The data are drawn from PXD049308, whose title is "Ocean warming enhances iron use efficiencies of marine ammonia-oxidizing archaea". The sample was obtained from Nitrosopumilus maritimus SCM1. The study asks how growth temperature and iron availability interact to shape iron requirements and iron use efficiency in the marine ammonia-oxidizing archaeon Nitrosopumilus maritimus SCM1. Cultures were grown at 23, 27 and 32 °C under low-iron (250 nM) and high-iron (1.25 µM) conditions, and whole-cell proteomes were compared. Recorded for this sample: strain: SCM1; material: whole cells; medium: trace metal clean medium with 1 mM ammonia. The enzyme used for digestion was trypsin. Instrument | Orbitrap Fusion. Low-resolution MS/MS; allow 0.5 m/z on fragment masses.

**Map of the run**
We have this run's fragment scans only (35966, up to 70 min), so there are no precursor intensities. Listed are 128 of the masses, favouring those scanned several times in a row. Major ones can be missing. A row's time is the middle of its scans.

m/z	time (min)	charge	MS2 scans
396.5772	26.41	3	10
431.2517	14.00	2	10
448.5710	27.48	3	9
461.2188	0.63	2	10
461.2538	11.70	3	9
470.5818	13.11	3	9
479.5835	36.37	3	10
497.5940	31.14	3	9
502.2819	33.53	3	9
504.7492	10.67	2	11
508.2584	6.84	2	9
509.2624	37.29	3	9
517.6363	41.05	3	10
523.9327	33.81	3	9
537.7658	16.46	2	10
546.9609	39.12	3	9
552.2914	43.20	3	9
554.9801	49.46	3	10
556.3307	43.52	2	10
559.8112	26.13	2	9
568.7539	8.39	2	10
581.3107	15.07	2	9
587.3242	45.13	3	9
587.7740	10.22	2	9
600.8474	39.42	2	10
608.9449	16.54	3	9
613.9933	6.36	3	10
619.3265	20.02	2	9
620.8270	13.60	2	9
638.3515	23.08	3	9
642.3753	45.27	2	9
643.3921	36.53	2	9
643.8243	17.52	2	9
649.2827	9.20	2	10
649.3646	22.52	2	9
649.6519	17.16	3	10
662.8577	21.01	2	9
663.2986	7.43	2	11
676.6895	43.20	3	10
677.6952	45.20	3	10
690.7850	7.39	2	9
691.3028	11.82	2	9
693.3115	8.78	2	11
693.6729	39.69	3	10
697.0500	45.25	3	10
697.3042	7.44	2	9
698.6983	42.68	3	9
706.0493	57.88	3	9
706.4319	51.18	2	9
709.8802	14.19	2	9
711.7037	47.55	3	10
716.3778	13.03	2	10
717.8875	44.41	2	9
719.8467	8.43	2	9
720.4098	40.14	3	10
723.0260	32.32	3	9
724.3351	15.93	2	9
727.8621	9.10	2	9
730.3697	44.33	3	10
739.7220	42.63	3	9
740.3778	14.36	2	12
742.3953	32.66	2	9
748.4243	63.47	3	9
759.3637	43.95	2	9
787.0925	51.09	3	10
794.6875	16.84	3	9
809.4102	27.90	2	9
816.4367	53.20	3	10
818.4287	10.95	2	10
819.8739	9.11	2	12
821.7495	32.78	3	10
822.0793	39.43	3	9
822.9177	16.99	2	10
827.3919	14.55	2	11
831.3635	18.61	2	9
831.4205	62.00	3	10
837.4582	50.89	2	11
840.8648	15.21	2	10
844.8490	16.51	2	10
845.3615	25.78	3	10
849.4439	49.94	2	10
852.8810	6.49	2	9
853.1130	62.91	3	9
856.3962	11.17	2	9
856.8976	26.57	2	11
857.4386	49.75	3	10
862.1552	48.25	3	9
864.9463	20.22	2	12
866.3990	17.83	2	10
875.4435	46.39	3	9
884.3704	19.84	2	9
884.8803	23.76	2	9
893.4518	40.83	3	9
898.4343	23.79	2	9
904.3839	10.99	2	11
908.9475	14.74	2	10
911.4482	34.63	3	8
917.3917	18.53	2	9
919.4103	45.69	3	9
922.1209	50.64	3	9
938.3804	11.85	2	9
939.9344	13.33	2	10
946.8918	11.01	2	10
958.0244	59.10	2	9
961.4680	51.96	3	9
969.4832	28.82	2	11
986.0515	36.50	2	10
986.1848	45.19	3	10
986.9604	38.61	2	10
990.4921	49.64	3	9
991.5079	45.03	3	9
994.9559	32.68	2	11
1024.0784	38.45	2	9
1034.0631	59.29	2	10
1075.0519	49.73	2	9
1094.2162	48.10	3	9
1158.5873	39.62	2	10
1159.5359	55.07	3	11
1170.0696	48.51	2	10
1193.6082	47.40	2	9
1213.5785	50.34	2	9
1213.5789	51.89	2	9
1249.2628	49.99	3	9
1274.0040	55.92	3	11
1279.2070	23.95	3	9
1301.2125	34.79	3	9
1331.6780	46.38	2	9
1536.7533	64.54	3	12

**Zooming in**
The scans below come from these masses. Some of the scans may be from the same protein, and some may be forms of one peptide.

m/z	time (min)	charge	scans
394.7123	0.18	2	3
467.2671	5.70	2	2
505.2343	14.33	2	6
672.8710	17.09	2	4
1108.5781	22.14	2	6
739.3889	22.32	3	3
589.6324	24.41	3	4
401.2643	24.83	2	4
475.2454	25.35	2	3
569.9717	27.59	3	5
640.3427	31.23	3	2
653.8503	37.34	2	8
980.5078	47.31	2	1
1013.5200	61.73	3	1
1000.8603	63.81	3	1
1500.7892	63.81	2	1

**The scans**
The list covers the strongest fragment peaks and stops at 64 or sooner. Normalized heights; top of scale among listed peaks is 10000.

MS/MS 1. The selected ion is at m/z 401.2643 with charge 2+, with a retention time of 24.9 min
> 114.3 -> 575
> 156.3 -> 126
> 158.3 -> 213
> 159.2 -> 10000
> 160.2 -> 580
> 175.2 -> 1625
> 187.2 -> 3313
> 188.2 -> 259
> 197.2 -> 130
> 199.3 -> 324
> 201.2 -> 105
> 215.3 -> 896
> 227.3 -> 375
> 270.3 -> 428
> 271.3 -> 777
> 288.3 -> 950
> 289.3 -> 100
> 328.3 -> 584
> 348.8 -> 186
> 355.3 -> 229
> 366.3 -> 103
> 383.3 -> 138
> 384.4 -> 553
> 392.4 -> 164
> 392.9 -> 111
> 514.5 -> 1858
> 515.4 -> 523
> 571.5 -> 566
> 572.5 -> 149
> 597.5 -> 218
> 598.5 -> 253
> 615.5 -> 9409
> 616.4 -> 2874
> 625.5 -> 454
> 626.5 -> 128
Interpreted peaks:
- 175.2: y1
- 514.5: y4
- 615.5: y5
- 187.2: b2
- 271.3: y2-NH3
- 597.5: y5-H2O
- 598.5: y5-NH3
- 159.2: a2
- 288.3: y2 or b3
- 515.4: y4 isotope
- 616.4: y5 isotope
Interpretation: SVTLLLR, confident
Protein: Thermosome (Nmar_1792, A9A3Y8)

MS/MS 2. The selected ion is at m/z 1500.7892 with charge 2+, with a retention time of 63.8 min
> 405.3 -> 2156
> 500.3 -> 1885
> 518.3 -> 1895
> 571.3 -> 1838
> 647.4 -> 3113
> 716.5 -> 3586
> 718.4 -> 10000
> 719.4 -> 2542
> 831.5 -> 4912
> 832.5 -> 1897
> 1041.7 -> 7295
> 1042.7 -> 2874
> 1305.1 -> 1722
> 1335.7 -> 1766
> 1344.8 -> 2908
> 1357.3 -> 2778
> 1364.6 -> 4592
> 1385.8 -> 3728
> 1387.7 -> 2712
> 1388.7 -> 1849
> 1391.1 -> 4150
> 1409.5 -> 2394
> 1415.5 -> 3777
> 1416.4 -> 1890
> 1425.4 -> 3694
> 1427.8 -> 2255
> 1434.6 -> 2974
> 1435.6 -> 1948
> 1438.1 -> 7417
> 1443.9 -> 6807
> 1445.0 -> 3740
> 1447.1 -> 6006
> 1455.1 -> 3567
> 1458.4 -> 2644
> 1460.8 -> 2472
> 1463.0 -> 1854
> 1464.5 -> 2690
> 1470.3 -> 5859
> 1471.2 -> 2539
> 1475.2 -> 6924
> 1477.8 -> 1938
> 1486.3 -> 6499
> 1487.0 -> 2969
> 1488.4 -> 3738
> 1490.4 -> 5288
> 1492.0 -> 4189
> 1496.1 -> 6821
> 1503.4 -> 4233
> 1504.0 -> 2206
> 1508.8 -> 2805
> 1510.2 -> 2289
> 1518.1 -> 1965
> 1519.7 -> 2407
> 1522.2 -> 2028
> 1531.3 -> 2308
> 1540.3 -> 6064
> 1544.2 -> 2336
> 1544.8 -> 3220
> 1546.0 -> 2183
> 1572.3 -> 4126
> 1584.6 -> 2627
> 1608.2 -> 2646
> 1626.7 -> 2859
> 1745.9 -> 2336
Interpreted peaks:
- 716.5: y6
- 1041.7: y9
- 1344.8: y12
- 1745.9: y16
- 405.3: b4
- 518.3: b5
- 647.4: b6
- 718.4: b7
- 500.3: b5-H2O
- 831.5: y7 or b8
- 1492.0: precursor-H2O++
- 719.4: b7 isotope
- 1042.7: y9 isotope
Interpretation: FADALEAIPLTLSENAGMDPIDTLTLLR, probable
Protein: Thermosome (Nmar_1792, A9A3Y8)

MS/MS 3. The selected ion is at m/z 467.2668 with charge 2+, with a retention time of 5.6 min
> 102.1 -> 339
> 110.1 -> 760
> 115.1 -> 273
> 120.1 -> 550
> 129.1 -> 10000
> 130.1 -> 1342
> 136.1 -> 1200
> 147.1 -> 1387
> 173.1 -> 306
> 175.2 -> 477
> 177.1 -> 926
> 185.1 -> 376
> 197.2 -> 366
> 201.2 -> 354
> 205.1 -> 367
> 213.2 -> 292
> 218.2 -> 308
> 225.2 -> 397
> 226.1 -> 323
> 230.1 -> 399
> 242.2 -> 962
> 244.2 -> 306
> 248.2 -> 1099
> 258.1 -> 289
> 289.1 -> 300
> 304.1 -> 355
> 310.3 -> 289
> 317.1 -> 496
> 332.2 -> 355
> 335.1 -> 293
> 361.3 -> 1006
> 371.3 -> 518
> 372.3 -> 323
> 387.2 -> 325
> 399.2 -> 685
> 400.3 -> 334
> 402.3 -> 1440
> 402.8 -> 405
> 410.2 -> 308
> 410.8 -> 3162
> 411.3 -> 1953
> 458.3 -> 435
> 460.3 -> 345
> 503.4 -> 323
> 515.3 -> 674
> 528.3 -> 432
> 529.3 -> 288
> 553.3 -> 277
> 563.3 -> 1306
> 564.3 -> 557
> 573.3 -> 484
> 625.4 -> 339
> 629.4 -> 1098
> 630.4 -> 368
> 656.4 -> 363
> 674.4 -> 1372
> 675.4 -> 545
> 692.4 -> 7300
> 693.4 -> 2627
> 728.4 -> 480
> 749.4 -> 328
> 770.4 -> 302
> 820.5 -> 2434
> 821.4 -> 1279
Interpreted peaks:
- 147.1: y1
- 248.2: y2
- 361.3: y3
- 563.3: y5
- 692.4: y6
- 820.5: y7
- 410.8: y7++
- 242.2: b2
- 371.3: b3
- 573.3: b5
- 129.1: y1-H2O
- 674.4: y6-H2O
- 225.2: b2-NH3
- 770.4: b7-NH3
- 564.3: y5 isotope
- 693.4: y6 isotope
- 821.4: y7 isotope
Interpretation: IKESDLTK, confident
Protein: Thermosome (Nmar_1792, A9A3Y8)

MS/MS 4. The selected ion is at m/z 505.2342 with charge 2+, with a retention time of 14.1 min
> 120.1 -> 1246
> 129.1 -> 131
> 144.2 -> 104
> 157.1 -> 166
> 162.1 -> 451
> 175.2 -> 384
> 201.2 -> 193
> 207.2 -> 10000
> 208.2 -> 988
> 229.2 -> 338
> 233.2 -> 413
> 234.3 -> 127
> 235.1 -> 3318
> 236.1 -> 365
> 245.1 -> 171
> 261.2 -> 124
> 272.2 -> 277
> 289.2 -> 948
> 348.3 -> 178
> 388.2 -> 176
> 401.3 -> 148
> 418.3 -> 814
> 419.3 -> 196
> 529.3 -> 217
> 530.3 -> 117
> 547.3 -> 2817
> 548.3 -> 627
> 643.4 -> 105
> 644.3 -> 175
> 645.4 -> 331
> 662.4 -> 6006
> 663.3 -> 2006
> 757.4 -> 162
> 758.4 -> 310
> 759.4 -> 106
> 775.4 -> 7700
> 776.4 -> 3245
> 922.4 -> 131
Interpreted peaks:
- 175.2: y1
- 289.2: y2
- 418.3: y3
- 547.3: y4
- 662.4: y5
- 775.4: y6
- 235.1: b2
- 348.3: b3
- 272.2: y2-NH3
- 529.3: y4-H2O
- 645.4: y5-NH3
- 758.4: y6-NH3
- 207.2: a2
- 120.1: imm F
- 419.3: y3 isotope
- 548.3: y4 isotope
- 663.3: y5 isotope
- 759.4: y6-NH3 isotope
- 776.4: y6 isotope
Interpretation: SFLDEENR, confident
Protein: Thermosome (Nmar_1792, A9A3Y8)

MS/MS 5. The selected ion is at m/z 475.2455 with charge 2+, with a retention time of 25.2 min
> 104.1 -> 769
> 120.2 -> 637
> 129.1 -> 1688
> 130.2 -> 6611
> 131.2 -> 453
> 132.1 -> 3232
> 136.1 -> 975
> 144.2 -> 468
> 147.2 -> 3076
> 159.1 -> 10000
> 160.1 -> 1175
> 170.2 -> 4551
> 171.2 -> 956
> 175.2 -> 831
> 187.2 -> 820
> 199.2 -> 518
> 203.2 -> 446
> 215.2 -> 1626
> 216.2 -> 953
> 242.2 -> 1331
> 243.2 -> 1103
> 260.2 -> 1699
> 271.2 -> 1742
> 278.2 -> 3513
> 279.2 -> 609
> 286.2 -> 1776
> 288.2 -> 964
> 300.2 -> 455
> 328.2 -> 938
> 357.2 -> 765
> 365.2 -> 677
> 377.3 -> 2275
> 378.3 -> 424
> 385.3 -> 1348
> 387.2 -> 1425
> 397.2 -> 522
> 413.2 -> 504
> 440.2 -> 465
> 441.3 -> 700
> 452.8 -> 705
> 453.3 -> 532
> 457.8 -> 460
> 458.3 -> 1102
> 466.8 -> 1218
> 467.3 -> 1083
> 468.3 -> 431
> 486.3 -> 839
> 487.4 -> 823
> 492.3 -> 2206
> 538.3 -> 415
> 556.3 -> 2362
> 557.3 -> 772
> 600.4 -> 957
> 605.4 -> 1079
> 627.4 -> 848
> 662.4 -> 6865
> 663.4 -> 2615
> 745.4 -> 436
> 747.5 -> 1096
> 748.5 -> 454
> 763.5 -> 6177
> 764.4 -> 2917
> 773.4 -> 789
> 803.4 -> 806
Interpreted peaks:
- 147.2: y1
- 278.2: y2
- 377.3: y3
- 492.3: y4
- 605.4: y5
- 662.4: y6
- 763.5: y7
- 288.2: b2
- 458.3: b4
- 803.4: b7
- 129.1: y1-H2O
- 130.2: y1-NH3
- 745.4: y7-H2O
- 440.2: b4-H2O
- 441.3: b4-NH3
- 260.2: a2 or y2-H2O
- 104.1: imm M
- 378.3: y3 isotope
- 663.4: y6 isotope
- 764.4: y7 isotope
Interpretation: WTGIDVMK, confident
Protein: Thermosome (Nmar_1792, A9A3Y8)

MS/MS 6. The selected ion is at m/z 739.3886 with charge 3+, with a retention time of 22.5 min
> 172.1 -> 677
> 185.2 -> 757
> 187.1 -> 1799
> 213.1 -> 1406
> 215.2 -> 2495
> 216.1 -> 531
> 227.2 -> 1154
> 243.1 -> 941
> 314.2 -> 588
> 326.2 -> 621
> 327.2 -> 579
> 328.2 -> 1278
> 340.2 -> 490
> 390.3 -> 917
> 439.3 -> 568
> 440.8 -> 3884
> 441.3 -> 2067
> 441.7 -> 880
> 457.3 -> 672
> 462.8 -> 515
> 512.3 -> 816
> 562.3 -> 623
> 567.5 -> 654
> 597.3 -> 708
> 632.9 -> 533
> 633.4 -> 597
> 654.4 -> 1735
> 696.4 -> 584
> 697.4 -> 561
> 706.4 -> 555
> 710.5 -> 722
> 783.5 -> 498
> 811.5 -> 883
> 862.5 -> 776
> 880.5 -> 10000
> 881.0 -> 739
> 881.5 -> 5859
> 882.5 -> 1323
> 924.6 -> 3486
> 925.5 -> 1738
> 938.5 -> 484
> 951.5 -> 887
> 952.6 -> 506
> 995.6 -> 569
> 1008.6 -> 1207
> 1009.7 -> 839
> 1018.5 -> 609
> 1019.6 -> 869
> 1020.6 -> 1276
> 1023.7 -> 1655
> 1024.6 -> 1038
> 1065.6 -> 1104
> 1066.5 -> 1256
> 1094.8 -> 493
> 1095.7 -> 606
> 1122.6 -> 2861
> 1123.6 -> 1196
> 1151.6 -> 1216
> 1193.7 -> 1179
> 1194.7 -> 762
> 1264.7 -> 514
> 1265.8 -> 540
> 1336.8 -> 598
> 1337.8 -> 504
Interpreted peaks:
- 390.3: y4
- 654.4: y6
- 783.5: y7
- 880.5: y8
- 440.8: y8++
- 951.5: y9
- 1008.6: y10
- 1065.6: y11
- 1122.6: y12
- 1193.7: y13
- 597.3: y13++
- 215.2: b2
- 328.2: b3
- 457.3: b4
- 811.5: b7
- 924.6: b8
- 462.8: b8++
- 1023.7: b9
- 512.3: b9++
- 1094.8: b10
- 1151.6: b11
- 1265.8: b13
- 633.4: b13++
- 1336.8: b14
- 862.5: y8-H2O
- 439.3: b4-H2O
- 187.1: a2
- 995.6: a9
- 925.5: b8 isotope
- 952.6: y9 isotope
- 1009.7: y10 isotope
- 1024.6: b9 isotope
- 1123.6: y12 isotope
- 1194.7: y13 isotope
- 1337.8: b14 isotope
Interpretation: DVIEKPEIVAGGGAPETYAATK, confident
Protein: Thermosome (Nmar_1792, A9A3Y8)

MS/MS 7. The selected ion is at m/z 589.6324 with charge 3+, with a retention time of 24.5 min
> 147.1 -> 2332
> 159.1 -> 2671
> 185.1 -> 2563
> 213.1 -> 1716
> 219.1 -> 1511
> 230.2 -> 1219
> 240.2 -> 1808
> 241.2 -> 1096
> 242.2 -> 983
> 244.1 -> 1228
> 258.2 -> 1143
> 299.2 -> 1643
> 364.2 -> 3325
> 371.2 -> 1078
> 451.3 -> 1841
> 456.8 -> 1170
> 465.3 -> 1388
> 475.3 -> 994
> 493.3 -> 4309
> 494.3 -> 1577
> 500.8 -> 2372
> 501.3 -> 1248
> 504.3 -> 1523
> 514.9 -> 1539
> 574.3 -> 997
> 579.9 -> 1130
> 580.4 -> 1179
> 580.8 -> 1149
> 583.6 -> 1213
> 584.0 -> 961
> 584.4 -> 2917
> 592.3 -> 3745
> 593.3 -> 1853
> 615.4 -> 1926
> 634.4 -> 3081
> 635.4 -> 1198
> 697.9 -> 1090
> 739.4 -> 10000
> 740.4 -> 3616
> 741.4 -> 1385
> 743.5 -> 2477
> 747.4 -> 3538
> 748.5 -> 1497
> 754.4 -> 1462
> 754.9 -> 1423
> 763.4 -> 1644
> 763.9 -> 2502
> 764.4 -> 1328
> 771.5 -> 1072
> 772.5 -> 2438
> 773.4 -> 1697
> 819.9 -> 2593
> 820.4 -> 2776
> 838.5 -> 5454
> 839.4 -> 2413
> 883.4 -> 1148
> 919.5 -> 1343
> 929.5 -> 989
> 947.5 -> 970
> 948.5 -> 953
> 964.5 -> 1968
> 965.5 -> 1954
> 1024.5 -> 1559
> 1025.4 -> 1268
Interpreted peaks:
- 147.1: y1
- 364.2: y3
- 493.3: y4
- 592.3: y5
- 739.4: y6
- 838.5: y7
- 1024.5: y8
- 634.4: y10++
- 763.4: y12++
- 819.9: y13++
- 371.2: b3
- 615.4: b5
- 743.5: b6
- 929.5: b7
- 465.3: b7++
- 514.9: b8++
- 574.3: y5-H2O
- 584.0: precursor-H2O+++
- 159.1: imm W
- 494.3: y4 isotope
- 593.3: y5 isotope
- 740.4: y6 isotope
- 839.4: y7 isotope
- 1025.4: y8 isotope
Interpretation: KIEEDKWVFVEGC[Carbamidomethyl]K, confident
Protein: Thermosome (Nmar_1792, A9A3Y8)

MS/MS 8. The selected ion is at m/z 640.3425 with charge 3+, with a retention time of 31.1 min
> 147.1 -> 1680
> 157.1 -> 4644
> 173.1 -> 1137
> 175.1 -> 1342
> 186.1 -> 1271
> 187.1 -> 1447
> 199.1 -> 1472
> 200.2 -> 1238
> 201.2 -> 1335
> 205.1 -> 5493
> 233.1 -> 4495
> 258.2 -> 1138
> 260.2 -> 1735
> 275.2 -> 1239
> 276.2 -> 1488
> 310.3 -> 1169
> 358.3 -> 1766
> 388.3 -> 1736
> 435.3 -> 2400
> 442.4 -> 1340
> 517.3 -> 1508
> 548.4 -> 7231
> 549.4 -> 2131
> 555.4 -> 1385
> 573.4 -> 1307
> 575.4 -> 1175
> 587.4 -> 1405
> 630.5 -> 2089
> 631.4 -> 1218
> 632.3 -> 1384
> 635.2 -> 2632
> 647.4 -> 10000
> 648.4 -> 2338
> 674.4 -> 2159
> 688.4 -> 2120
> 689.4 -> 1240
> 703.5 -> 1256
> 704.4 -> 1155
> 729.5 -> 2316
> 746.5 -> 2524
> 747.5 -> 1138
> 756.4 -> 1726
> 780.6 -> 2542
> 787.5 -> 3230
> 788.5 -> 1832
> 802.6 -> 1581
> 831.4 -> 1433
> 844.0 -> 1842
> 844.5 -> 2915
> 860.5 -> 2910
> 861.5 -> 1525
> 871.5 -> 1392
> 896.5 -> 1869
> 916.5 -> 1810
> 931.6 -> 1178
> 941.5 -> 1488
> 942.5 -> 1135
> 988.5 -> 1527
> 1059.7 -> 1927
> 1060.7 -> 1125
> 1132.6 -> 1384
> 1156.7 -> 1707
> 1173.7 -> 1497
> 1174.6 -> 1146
Interpreted peaks:
- 147.1: y1
- 275.2: y2
- 435.3: y3
- 548.4: y4
- 647.4: y5
- 746.5: y6
- 860.5: y7
- 1132.6: y11
- 844.0: y16++
- 233.1: b2
- 575.4: b5
- 674.4: b6
- 787.5: b7
- 844.5: b8
- 1059.7: b11
- 1173.7: b12
- 587.4: b12++
- 258.2: y2-NH3
- 729.5: y6-NH3
- 205.1: a2
- 931.6: y8 or b9
- 988.5: y9 or b10
- 549.4: y4 isotope
- 648.4: y5 isotope
- 747.5: y6 isotope
- 788.5: b7 isotope
- 861.5: y7 isotope
- 1060.7: b11 isotope
- 1174.6: b12 isotope
Interpretation: TMVDKVIGSGANVVLC[Carbamidomethyl]QK, confident
Protein: Thermosome (Nmar_1792, A9A3Y8)

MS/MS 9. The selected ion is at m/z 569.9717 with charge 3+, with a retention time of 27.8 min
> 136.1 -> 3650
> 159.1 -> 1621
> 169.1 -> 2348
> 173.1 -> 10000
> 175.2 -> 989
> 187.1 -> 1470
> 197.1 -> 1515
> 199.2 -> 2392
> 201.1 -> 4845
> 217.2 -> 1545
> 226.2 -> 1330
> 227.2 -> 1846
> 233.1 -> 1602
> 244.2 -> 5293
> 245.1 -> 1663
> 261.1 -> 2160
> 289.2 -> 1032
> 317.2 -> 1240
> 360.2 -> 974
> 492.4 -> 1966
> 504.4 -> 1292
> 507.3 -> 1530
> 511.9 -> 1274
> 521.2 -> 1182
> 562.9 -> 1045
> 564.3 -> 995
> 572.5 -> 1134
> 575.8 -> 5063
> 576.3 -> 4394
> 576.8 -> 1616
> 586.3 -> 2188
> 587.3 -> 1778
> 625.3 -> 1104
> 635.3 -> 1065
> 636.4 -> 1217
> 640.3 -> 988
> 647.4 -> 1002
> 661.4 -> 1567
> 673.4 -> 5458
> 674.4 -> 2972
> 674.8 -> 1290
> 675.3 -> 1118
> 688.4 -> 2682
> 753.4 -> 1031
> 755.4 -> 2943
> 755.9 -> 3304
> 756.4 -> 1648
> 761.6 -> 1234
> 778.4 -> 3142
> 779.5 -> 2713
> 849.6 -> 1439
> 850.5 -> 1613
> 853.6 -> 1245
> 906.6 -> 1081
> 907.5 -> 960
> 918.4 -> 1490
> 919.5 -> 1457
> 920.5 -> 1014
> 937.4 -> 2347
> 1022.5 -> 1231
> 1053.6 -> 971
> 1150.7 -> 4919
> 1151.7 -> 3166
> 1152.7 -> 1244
Interpreted peaks:
- 244.2: y2
- 586.3: y6
- 673.4: y7
- 226.2: b2
- 778.4: b6
- 849.6: b7
- 227.2: y2-NH3
- 918.4: b8-H2O
- 564.3: precursor-H2O+++
- 136.1: imm Y
- 674.4: y7 isotope
Interpretation: KPYIFEASVSGGDIPK, probable
Protein: Large ribosomal subunit protein uL3 (rpl3, A9A5J4)

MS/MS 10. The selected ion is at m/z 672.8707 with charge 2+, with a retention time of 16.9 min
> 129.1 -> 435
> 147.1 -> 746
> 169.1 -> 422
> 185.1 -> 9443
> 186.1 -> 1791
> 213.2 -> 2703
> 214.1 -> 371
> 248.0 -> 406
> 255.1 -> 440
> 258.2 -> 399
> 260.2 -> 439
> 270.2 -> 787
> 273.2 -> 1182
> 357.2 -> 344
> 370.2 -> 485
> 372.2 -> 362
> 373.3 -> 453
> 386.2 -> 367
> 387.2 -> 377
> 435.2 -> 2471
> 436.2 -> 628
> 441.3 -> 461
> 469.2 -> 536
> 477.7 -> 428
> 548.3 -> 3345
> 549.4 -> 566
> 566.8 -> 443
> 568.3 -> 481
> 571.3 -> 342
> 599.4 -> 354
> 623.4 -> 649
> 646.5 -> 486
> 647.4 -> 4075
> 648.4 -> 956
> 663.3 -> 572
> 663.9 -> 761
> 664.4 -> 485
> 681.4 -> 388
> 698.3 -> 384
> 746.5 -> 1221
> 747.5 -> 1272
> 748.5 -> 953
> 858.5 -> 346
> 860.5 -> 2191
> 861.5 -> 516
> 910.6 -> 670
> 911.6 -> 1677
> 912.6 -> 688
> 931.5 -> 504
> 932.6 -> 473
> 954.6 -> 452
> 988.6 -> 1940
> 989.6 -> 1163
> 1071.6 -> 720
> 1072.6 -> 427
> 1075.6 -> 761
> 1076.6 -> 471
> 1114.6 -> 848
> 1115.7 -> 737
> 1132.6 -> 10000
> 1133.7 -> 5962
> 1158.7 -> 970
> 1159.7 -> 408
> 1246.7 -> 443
Relative to scan 8, this peptide measures about 574.28 Da lighter. Shared peaks include scan 8's y1, y3, y4, y5, y6, y7 and y11. Shifted by that mass: that scan's b7 to 213.2 (b2 here), b8 to 270.2 (b3 here), b12 to 599.4 (b7 here).
Interpreted peaks:
- 147.1: y1
- 435.2: y3
- 548.3: y4
- 647.4: y5
- 746.5: y6
- 860.5: y7
- 931.5: y8
- 988.6: y9
- 1075.6: y10
- 1132.6: y11
- 566.8: y11++
- 623.4: y12++
- 213.2: b2
- 270.2: b3
- 357.2: b4
- 599.4: b7
- 698.3: b8
- 910.6: b10
- 258.2: y2-NH3
- 1114.6: y11-H2O
- 681.4: b8-NH3
- 185.1: a2
- 436.2: y3 isotope
- 549.4: y4 isotope
- 648.4: y5 isotope
- 861.5: y7 isotope
- 989.6: y9 isotope
- 1076.6: y10 isotope
- 1133.7: y11 isotope
Interpretation: VIGSGANVVLC[Carbamidomethyl]QK, confident
Protein: Thermosome (Nmar_1792, A9A3Y8)

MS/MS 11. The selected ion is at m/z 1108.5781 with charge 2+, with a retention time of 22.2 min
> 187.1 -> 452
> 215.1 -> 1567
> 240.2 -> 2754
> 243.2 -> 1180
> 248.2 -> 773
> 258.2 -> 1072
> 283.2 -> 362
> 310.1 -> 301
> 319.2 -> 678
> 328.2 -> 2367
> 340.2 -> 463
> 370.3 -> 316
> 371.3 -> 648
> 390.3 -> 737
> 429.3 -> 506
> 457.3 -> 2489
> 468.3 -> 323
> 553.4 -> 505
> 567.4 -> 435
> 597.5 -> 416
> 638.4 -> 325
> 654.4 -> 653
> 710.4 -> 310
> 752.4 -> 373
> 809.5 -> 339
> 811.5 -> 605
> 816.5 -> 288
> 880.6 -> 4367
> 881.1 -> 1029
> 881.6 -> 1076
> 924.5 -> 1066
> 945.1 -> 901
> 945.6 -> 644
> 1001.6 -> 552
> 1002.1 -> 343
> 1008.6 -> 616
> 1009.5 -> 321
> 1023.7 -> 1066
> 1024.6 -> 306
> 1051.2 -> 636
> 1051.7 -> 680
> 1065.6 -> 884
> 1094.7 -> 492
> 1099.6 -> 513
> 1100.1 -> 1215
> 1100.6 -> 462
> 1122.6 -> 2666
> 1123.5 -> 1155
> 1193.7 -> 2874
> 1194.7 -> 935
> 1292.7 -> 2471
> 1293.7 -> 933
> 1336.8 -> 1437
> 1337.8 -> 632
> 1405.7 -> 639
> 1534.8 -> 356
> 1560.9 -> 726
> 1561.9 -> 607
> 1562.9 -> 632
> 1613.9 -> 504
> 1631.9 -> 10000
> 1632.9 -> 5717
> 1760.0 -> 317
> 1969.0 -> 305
Same neutral mass as scan 6, at another charge and at about the same time. Recurring here: scan 6's y4, y6, y8, y10, y11, y12, y13 and y13++.
Interpreted peaks:
- 248.2: y2
- 319.2: y3
- 390.3: y4
- 553.4: y5
- 654.4: y6
- 880.6: y8
- 1008.6: y10
- 1065.6: y11
- 1122.6: y12
- 1193.7: y13
- 597.5: y13++
- 1292.7: y14
- 1534.8: y16
- 1631.9: y17
- 816.5: y17++
- 1760.0: y18
- 945.1: y19++
- 1001.6: y20++
- 1051.2: y21++
- 215.1: b2
- 328.2: b3
- 457.3: b4
- 811.5: b7
- 924.5: b8
- 1023.7: b9
- 1094.7: b10
- 1336.8: b14
- 1562.9: b16
- 1969.0: b20
- 1613.9: y17-H2O
- 310.1: b3-H2O
- 567.4: b5-H2O
- 187.1: a2
- 429.3: a4
- 1099.6: precursor-H2O++
- 1009.5: y10 isotope
- 1024.6: b9 isotope
- 1123.5: y12 isotope
- 1194.7: y13 isotope
- 1293.7: y14 isotope
- 1337.8: b14 isotope
- 1632.9: y17 isotope
Interpretation: DVIEKPEIVAGGGAPETYAATK, confident
Protein: Thermosome (Nmar_1792, A9A3Y8)

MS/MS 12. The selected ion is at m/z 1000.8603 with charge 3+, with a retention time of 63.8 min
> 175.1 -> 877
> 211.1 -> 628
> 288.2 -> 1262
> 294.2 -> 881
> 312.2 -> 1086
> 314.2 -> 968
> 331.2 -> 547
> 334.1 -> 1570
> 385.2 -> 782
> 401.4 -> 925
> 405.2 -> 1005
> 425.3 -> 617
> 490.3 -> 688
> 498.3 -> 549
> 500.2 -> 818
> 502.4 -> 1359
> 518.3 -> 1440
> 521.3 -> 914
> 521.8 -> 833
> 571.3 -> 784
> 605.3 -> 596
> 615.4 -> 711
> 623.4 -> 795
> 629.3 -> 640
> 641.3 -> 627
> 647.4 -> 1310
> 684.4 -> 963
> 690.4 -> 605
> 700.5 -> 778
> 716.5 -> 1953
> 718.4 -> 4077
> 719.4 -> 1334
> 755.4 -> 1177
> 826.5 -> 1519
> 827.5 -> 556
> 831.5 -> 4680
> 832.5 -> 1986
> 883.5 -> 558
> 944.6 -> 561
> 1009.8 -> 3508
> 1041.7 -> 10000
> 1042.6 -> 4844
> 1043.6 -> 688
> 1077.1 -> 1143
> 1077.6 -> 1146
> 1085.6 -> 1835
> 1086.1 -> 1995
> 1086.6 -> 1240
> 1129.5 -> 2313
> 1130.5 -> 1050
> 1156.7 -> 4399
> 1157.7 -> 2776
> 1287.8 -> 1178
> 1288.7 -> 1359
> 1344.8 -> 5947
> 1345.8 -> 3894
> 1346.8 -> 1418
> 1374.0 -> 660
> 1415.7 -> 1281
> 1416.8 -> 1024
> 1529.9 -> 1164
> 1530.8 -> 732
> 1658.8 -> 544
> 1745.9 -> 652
The same neutral mass as scan 2, in a different charge state and at about the same time. Shared peaks include scan 2's b4, b5, b6, b7, y6, y9, y12 and y16.
Interpreted peaks:
- 175.1: y1
- 288.2: y2
- 401.4: y3
- 502.4: y4
- 615.4: y5
- 716.5: y6
- 944.6: y8
- 1041.7: y9
- 1156.7: y10
- 1287.8: y11
- 1344.8: y12
- 1415.7: y13
- 1529.9: y14
- 1658.8: y15
- 1745.9: y16
- 334.1: b3
- 405.2: b4
- 518.3: b5
- 647.4: b6
- 718.4: b7
- 500.2: b5-H2O
- 629.3: b6-H2O
- 700.5: b7-H2O
- 490.3: a5
- 690.4: a7
- 521.3: y9++ or b10++
- 831.5: b8 or y7
- 1085.6: y20++ or b21++
- 719.4: b7 isotope
- 1042.6: y9 isotope
- 1157.7: y10 isotope
- 1345.8: y12 isotope
- 1416.8: y13 isotope
- 1530.8: y14 isotope
Interpretation: FADALEAIPLTLSENAGMDPIDTLTLLR, confident
Protein: Thermosome (Nmar_1792, A9A3Y8)

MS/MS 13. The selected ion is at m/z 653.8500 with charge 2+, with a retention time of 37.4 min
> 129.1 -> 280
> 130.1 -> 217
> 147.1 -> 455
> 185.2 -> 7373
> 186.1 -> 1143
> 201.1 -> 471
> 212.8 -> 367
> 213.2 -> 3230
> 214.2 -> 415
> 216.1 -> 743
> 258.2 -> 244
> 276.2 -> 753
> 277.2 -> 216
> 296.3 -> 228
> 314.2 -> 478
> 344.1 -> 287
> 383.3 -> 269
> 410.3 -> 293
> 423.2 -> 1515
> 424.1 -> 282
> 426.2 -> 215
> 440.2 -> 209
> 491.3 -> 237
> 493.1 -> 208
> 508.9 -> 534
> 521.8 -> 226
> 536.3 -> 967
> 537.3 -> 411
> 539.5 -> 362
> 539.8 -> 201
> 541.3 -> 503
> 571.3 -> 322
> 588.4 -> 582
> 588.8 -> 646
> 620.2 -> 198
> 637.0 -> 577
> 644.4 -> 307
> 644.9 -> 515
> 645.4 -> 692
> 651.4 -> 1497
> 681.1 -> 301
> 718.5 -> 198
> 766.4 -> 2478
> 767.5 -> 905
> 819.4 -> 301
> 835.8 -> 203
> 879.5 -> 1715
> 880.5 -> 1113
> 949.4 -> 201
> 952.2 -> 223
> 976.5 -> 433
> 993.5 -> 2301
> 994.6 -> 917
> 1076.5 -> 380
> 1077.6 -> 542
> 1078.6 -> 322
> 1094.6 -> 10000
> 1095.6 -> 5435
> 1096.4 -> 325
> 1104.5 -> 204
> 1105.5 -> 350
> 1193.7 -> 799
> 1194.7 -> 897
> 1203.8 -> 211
Interpreted peaks:
- 147.1: y1
- 276.2: y2
- 423.2: y3
- 536.3: y4
- 651.4: y5
- 766.4: y6
- 879.5: y7
- 440.2: y7++
- 993.5: y8
- 1094.6: y9
- 1193.7: y10
- 213.2: b2
- 314.2: b3
- 541.3: b5
- 129.1: y1-H2O
- 258.2: y2-H2O
- 976.5: y8-NH3
- 1076.5: y9-H2O
- 1077.6: y9-NH3
- 296.3: b3-H2O
- 410.3: b4-H2O
- 185.2: a2
- 644.9: precursor-H2O++
- 424.1: y3 isotope
- 537.3: y4 isotope
- 767.5: y6 isotope
- 880.5: y7 isotope
- 994.6: y8 isotope
- 1078.6: y9-NH3 isotope
- 1095.6: y9 isotope
Interpretation: IVTNLDDLFEK, confident
Protein: Thermosome (Nmar_1792, A9A3Y8)

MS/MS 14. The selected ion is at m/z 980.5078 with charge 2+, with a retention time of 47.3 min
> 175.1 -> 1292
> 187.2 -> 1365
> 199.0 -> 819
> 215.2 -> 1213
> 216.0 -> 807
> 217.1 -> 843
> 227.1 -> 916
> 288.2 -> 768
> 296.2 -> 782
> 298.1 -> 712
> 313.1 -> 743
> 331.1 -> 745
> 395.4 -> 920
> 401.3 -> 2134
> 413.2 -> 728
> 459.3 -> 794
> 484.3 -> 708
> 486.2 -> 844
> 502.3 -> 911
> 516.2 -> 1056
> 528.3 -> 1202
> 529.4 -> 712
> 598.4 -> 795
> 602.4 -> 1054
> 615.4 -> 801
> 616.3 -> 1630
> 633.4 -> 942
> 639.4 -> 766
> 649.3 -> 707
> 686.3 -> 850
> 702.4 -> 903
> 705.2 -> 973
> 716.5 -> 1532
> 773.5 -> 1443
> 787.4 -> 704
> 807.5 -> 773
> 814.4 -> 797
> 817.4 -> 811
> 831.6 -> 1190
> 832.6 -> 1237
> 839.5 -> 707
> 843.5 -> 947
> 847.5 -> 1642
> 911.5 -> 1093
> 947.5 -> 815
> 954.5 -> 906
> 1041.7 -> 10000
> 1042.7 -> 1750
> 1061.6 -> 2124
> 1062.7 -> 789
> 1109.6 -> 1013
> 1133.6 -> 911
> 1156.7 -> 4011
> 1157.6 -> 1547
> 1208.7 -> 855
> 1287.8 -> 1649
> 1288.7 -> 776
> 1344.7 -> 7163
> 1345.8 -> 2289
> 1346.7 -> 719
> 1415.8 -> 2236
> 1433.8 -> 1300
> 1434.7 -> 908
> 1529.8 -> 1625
Relative to scan 12, the neutral mass is about 1040.56 Da lighter. Recurring here: that scan's y5, y6, y9, y10, y11, y12, y13 and y14.
Interpreted peaks:
- 175.1: y1
- 288.2: y2
- 401.3: y3
- 502.3: y4
- 615.4: y5
- 716.5: y6
- 831.6: y7
- 1041.7: y9
- 1156.7: y10
- 1287.8: y11
- 1344.7: y12
- 1415.8: y13
- 1529.8: y14
- 215.2: b2
- 616.3: b6
- 484.3: y4-H2O
- 814.4: y7-NH3
- 413.2: b4-H2O
- 528.3: b5-NH3
- 598.4: b6-H2O
- 787.4: b8-NH3
- 187.2: a2
- 1042.7: y9 isotope
- 1157.6: y10 isotope
- 1288.7: y11 isotope
- 1345.8: y12 isotope
Interpretation: TLSENAGMDPIDTLTLLR, confident
Protein: Thermosome (Nmar_1792, A9A3Y8)

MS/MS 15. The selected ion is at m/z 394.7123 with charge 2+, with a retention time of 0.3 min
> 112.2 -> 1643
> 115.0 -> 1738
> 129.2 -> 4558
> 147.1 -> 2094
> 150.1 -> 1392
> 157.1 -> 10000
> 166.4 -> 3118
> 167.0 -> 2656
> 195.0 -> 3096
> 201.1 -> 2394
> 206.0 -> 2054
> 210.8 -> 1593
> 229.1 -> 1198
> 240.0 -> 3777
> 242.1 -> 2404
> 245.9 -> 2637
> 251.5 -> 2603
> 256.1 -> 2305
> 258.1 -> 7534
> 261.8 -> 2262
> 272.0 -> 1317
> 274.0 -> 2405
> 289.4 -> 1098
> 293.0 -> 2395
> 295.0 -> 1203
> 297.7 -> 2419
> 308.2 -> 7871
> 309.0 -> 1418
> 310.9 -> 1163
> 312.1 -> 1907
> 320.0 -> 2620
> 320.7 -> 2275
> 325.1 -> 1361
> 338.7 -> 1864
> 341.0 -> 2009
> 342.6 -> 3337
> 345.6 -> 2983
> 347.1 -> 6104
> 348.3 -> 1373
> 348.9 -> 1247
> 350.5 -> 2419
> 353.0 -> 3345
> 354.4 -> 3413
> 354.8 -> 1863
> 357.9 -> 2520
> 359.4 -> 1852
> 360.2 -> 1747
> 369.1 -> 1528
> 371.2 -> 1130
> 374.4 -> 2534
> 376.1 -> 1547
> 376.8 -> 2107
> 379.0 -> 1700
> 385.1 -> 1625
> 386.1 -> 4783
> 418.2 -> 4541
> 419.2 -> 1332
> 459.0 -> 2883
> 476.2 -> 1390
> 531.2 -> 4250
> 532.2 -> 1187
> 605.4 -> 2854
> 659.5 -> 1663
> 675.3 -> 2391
Interpreted peaks:
- 147.1: y1
- 347.1: y3
- 418.2: y4
- 531.2: y5
- 659.5: y6
- 258.1: b2
- 371.2: b3
- 129.2: y1-H2O
- 240.0: b2-H2O
- 386.1: precursor-H2O++
- 419.2: y4 isotope
- 532.2: y5 isotope
Interpretation: EQLAAEK, confident
Protein: Thermosome (Nmar_1792, A9A3Y8)

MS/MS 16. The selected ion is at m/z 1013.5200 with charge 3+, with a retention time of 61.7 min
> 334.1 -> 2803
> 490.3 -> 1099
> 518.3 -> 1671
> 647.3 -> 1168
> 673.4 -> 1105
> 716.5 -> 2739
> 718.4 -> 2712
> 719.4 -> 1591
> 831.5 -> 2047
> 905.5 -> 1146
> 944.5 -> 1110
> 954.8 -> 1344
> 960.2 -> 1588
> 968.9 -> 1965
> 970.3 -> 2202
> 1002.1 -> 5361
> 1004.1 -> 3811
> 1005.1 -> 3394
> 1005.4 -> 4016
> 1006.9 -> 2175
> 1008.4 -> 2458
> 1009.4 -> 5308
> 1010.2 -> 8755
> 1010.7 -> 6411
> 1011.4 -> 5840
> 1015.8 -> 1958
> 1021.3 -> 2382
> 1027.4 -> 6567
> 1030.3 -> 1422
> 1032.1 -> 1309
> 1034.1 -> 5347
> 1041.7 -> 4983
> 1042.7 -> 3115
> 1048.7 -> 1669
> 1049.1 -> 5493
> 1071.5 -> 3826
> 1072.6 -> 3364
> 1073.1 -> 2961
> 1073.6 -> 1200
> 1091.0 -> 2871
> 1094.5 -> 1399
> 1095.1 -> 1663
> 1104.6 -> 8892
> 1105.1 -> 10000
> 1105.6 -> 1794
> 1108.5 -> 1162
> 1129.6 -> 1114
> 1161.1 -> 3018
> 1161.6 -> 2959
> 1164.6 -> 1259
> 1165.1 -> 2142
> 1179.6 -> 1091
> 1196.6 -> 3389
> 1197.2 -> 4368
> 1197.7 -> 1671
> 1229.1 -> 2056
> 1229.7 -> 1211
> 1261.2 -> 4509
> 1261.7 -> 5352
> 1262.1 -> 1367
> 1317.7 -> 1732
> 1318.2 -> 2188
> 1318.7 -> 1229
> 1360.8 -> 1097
Interpreted peaks:
- 716.5: y6
- 944.5: y8
- 1041.7: y9
- 1360.8: y12
- 1161.1: y21++
- 1196.6: y22++
- 1261.2: y23++
- 1318.2: y24++
- 334.1: b3
- 518.3: b5
- 647.3: b6
- 718.4: b7
- 490.3: a5
- 831.5: y7 or b8
- 1104.6: y20++ or b21++
- 719.4: b7 isotope
- 1042.7: y9 isotope
Interpretation: FADALEAIPLTLSENAGM[Oxidation]DPIDTLTLLR, carrying a sodium ion in place of a proton (+21.982 Da) at an undetermined site, possible
Protein: Thermosome (Nmar_1792, A9A3Y8), if the peptide is right

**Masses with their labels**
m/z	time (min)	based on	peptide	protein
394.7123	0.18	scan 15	EQLAAEK	Thermosome (A9A3Y8)
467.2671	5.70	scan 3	IKESDLTK	Thermosome (A9A3Y8)
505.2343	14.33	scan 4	SFLDEENR	Thermosome (A9A3Y8)
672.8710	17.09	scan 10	VIGSGANVVLC[Carbamidomethyl]QK	Thermosome (A9A3Y8)
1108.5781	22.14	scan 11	DVIEKPEIVAGGGAPETYAATK	Thermosome (A9A3Y8)
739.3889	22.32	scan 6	DVIEKPEIVAGGGAPETYAATK	Thermosome (A9A3Y8)
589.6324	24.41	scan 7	KIEEDKWVFVEGC[Carbamidomethyl]K	Thermosome (A9A3Y8)
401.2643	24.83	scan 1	SVTLLLR	Thermosome (A9A3Y8)
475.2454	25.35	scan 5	WTGIDVMK	Thermosome (A9A3Y8)
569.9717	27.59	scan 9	KPYIFEASVSGGDIPK	rpl3
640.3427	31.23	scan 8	TMVDKVIGSGANVVLC[Carbamidomethyl]QK	Thermosome (A9A3Y8)
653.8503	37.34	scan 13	IVTNLDDLFEK	Thermosome (A9A3Y8)
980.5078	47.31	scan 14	TLSENAGMDPIDTLTLLR	Thermosome (A9A3Y8)
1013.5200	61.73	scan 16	FADALEAIPLTLSENAGM[Oxidation]DPIDTLTLLR plus a sodium ion in place of a proton (+21.982 Da), site not determined (only a guess)	Thermosome (A9A3Y8), if the peptide is right
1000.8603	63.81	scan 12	FADALEAIPLTLSENAGMDPIDTLTLLR	Thermosome (A9A3Y8)
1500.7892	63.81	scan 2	FADALEAIPLTLSENAGMDPIDTLTLLR	Thermosome (A9A3Y8)

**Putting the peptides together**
- Scans 1, 2, 3, 4, 5, 6, 7, 8, 10, 11, 12, 13, 14 and 15: 12 peptides of Thermosome (Nmar_1792, A9A3Y8). These scans cover residues 271-278, 282-299, 320-327, 336-346, 358-371, 375-381, 404-425, 437-471 and 480-487 of its 570 residues. Scan 16 may belong here too.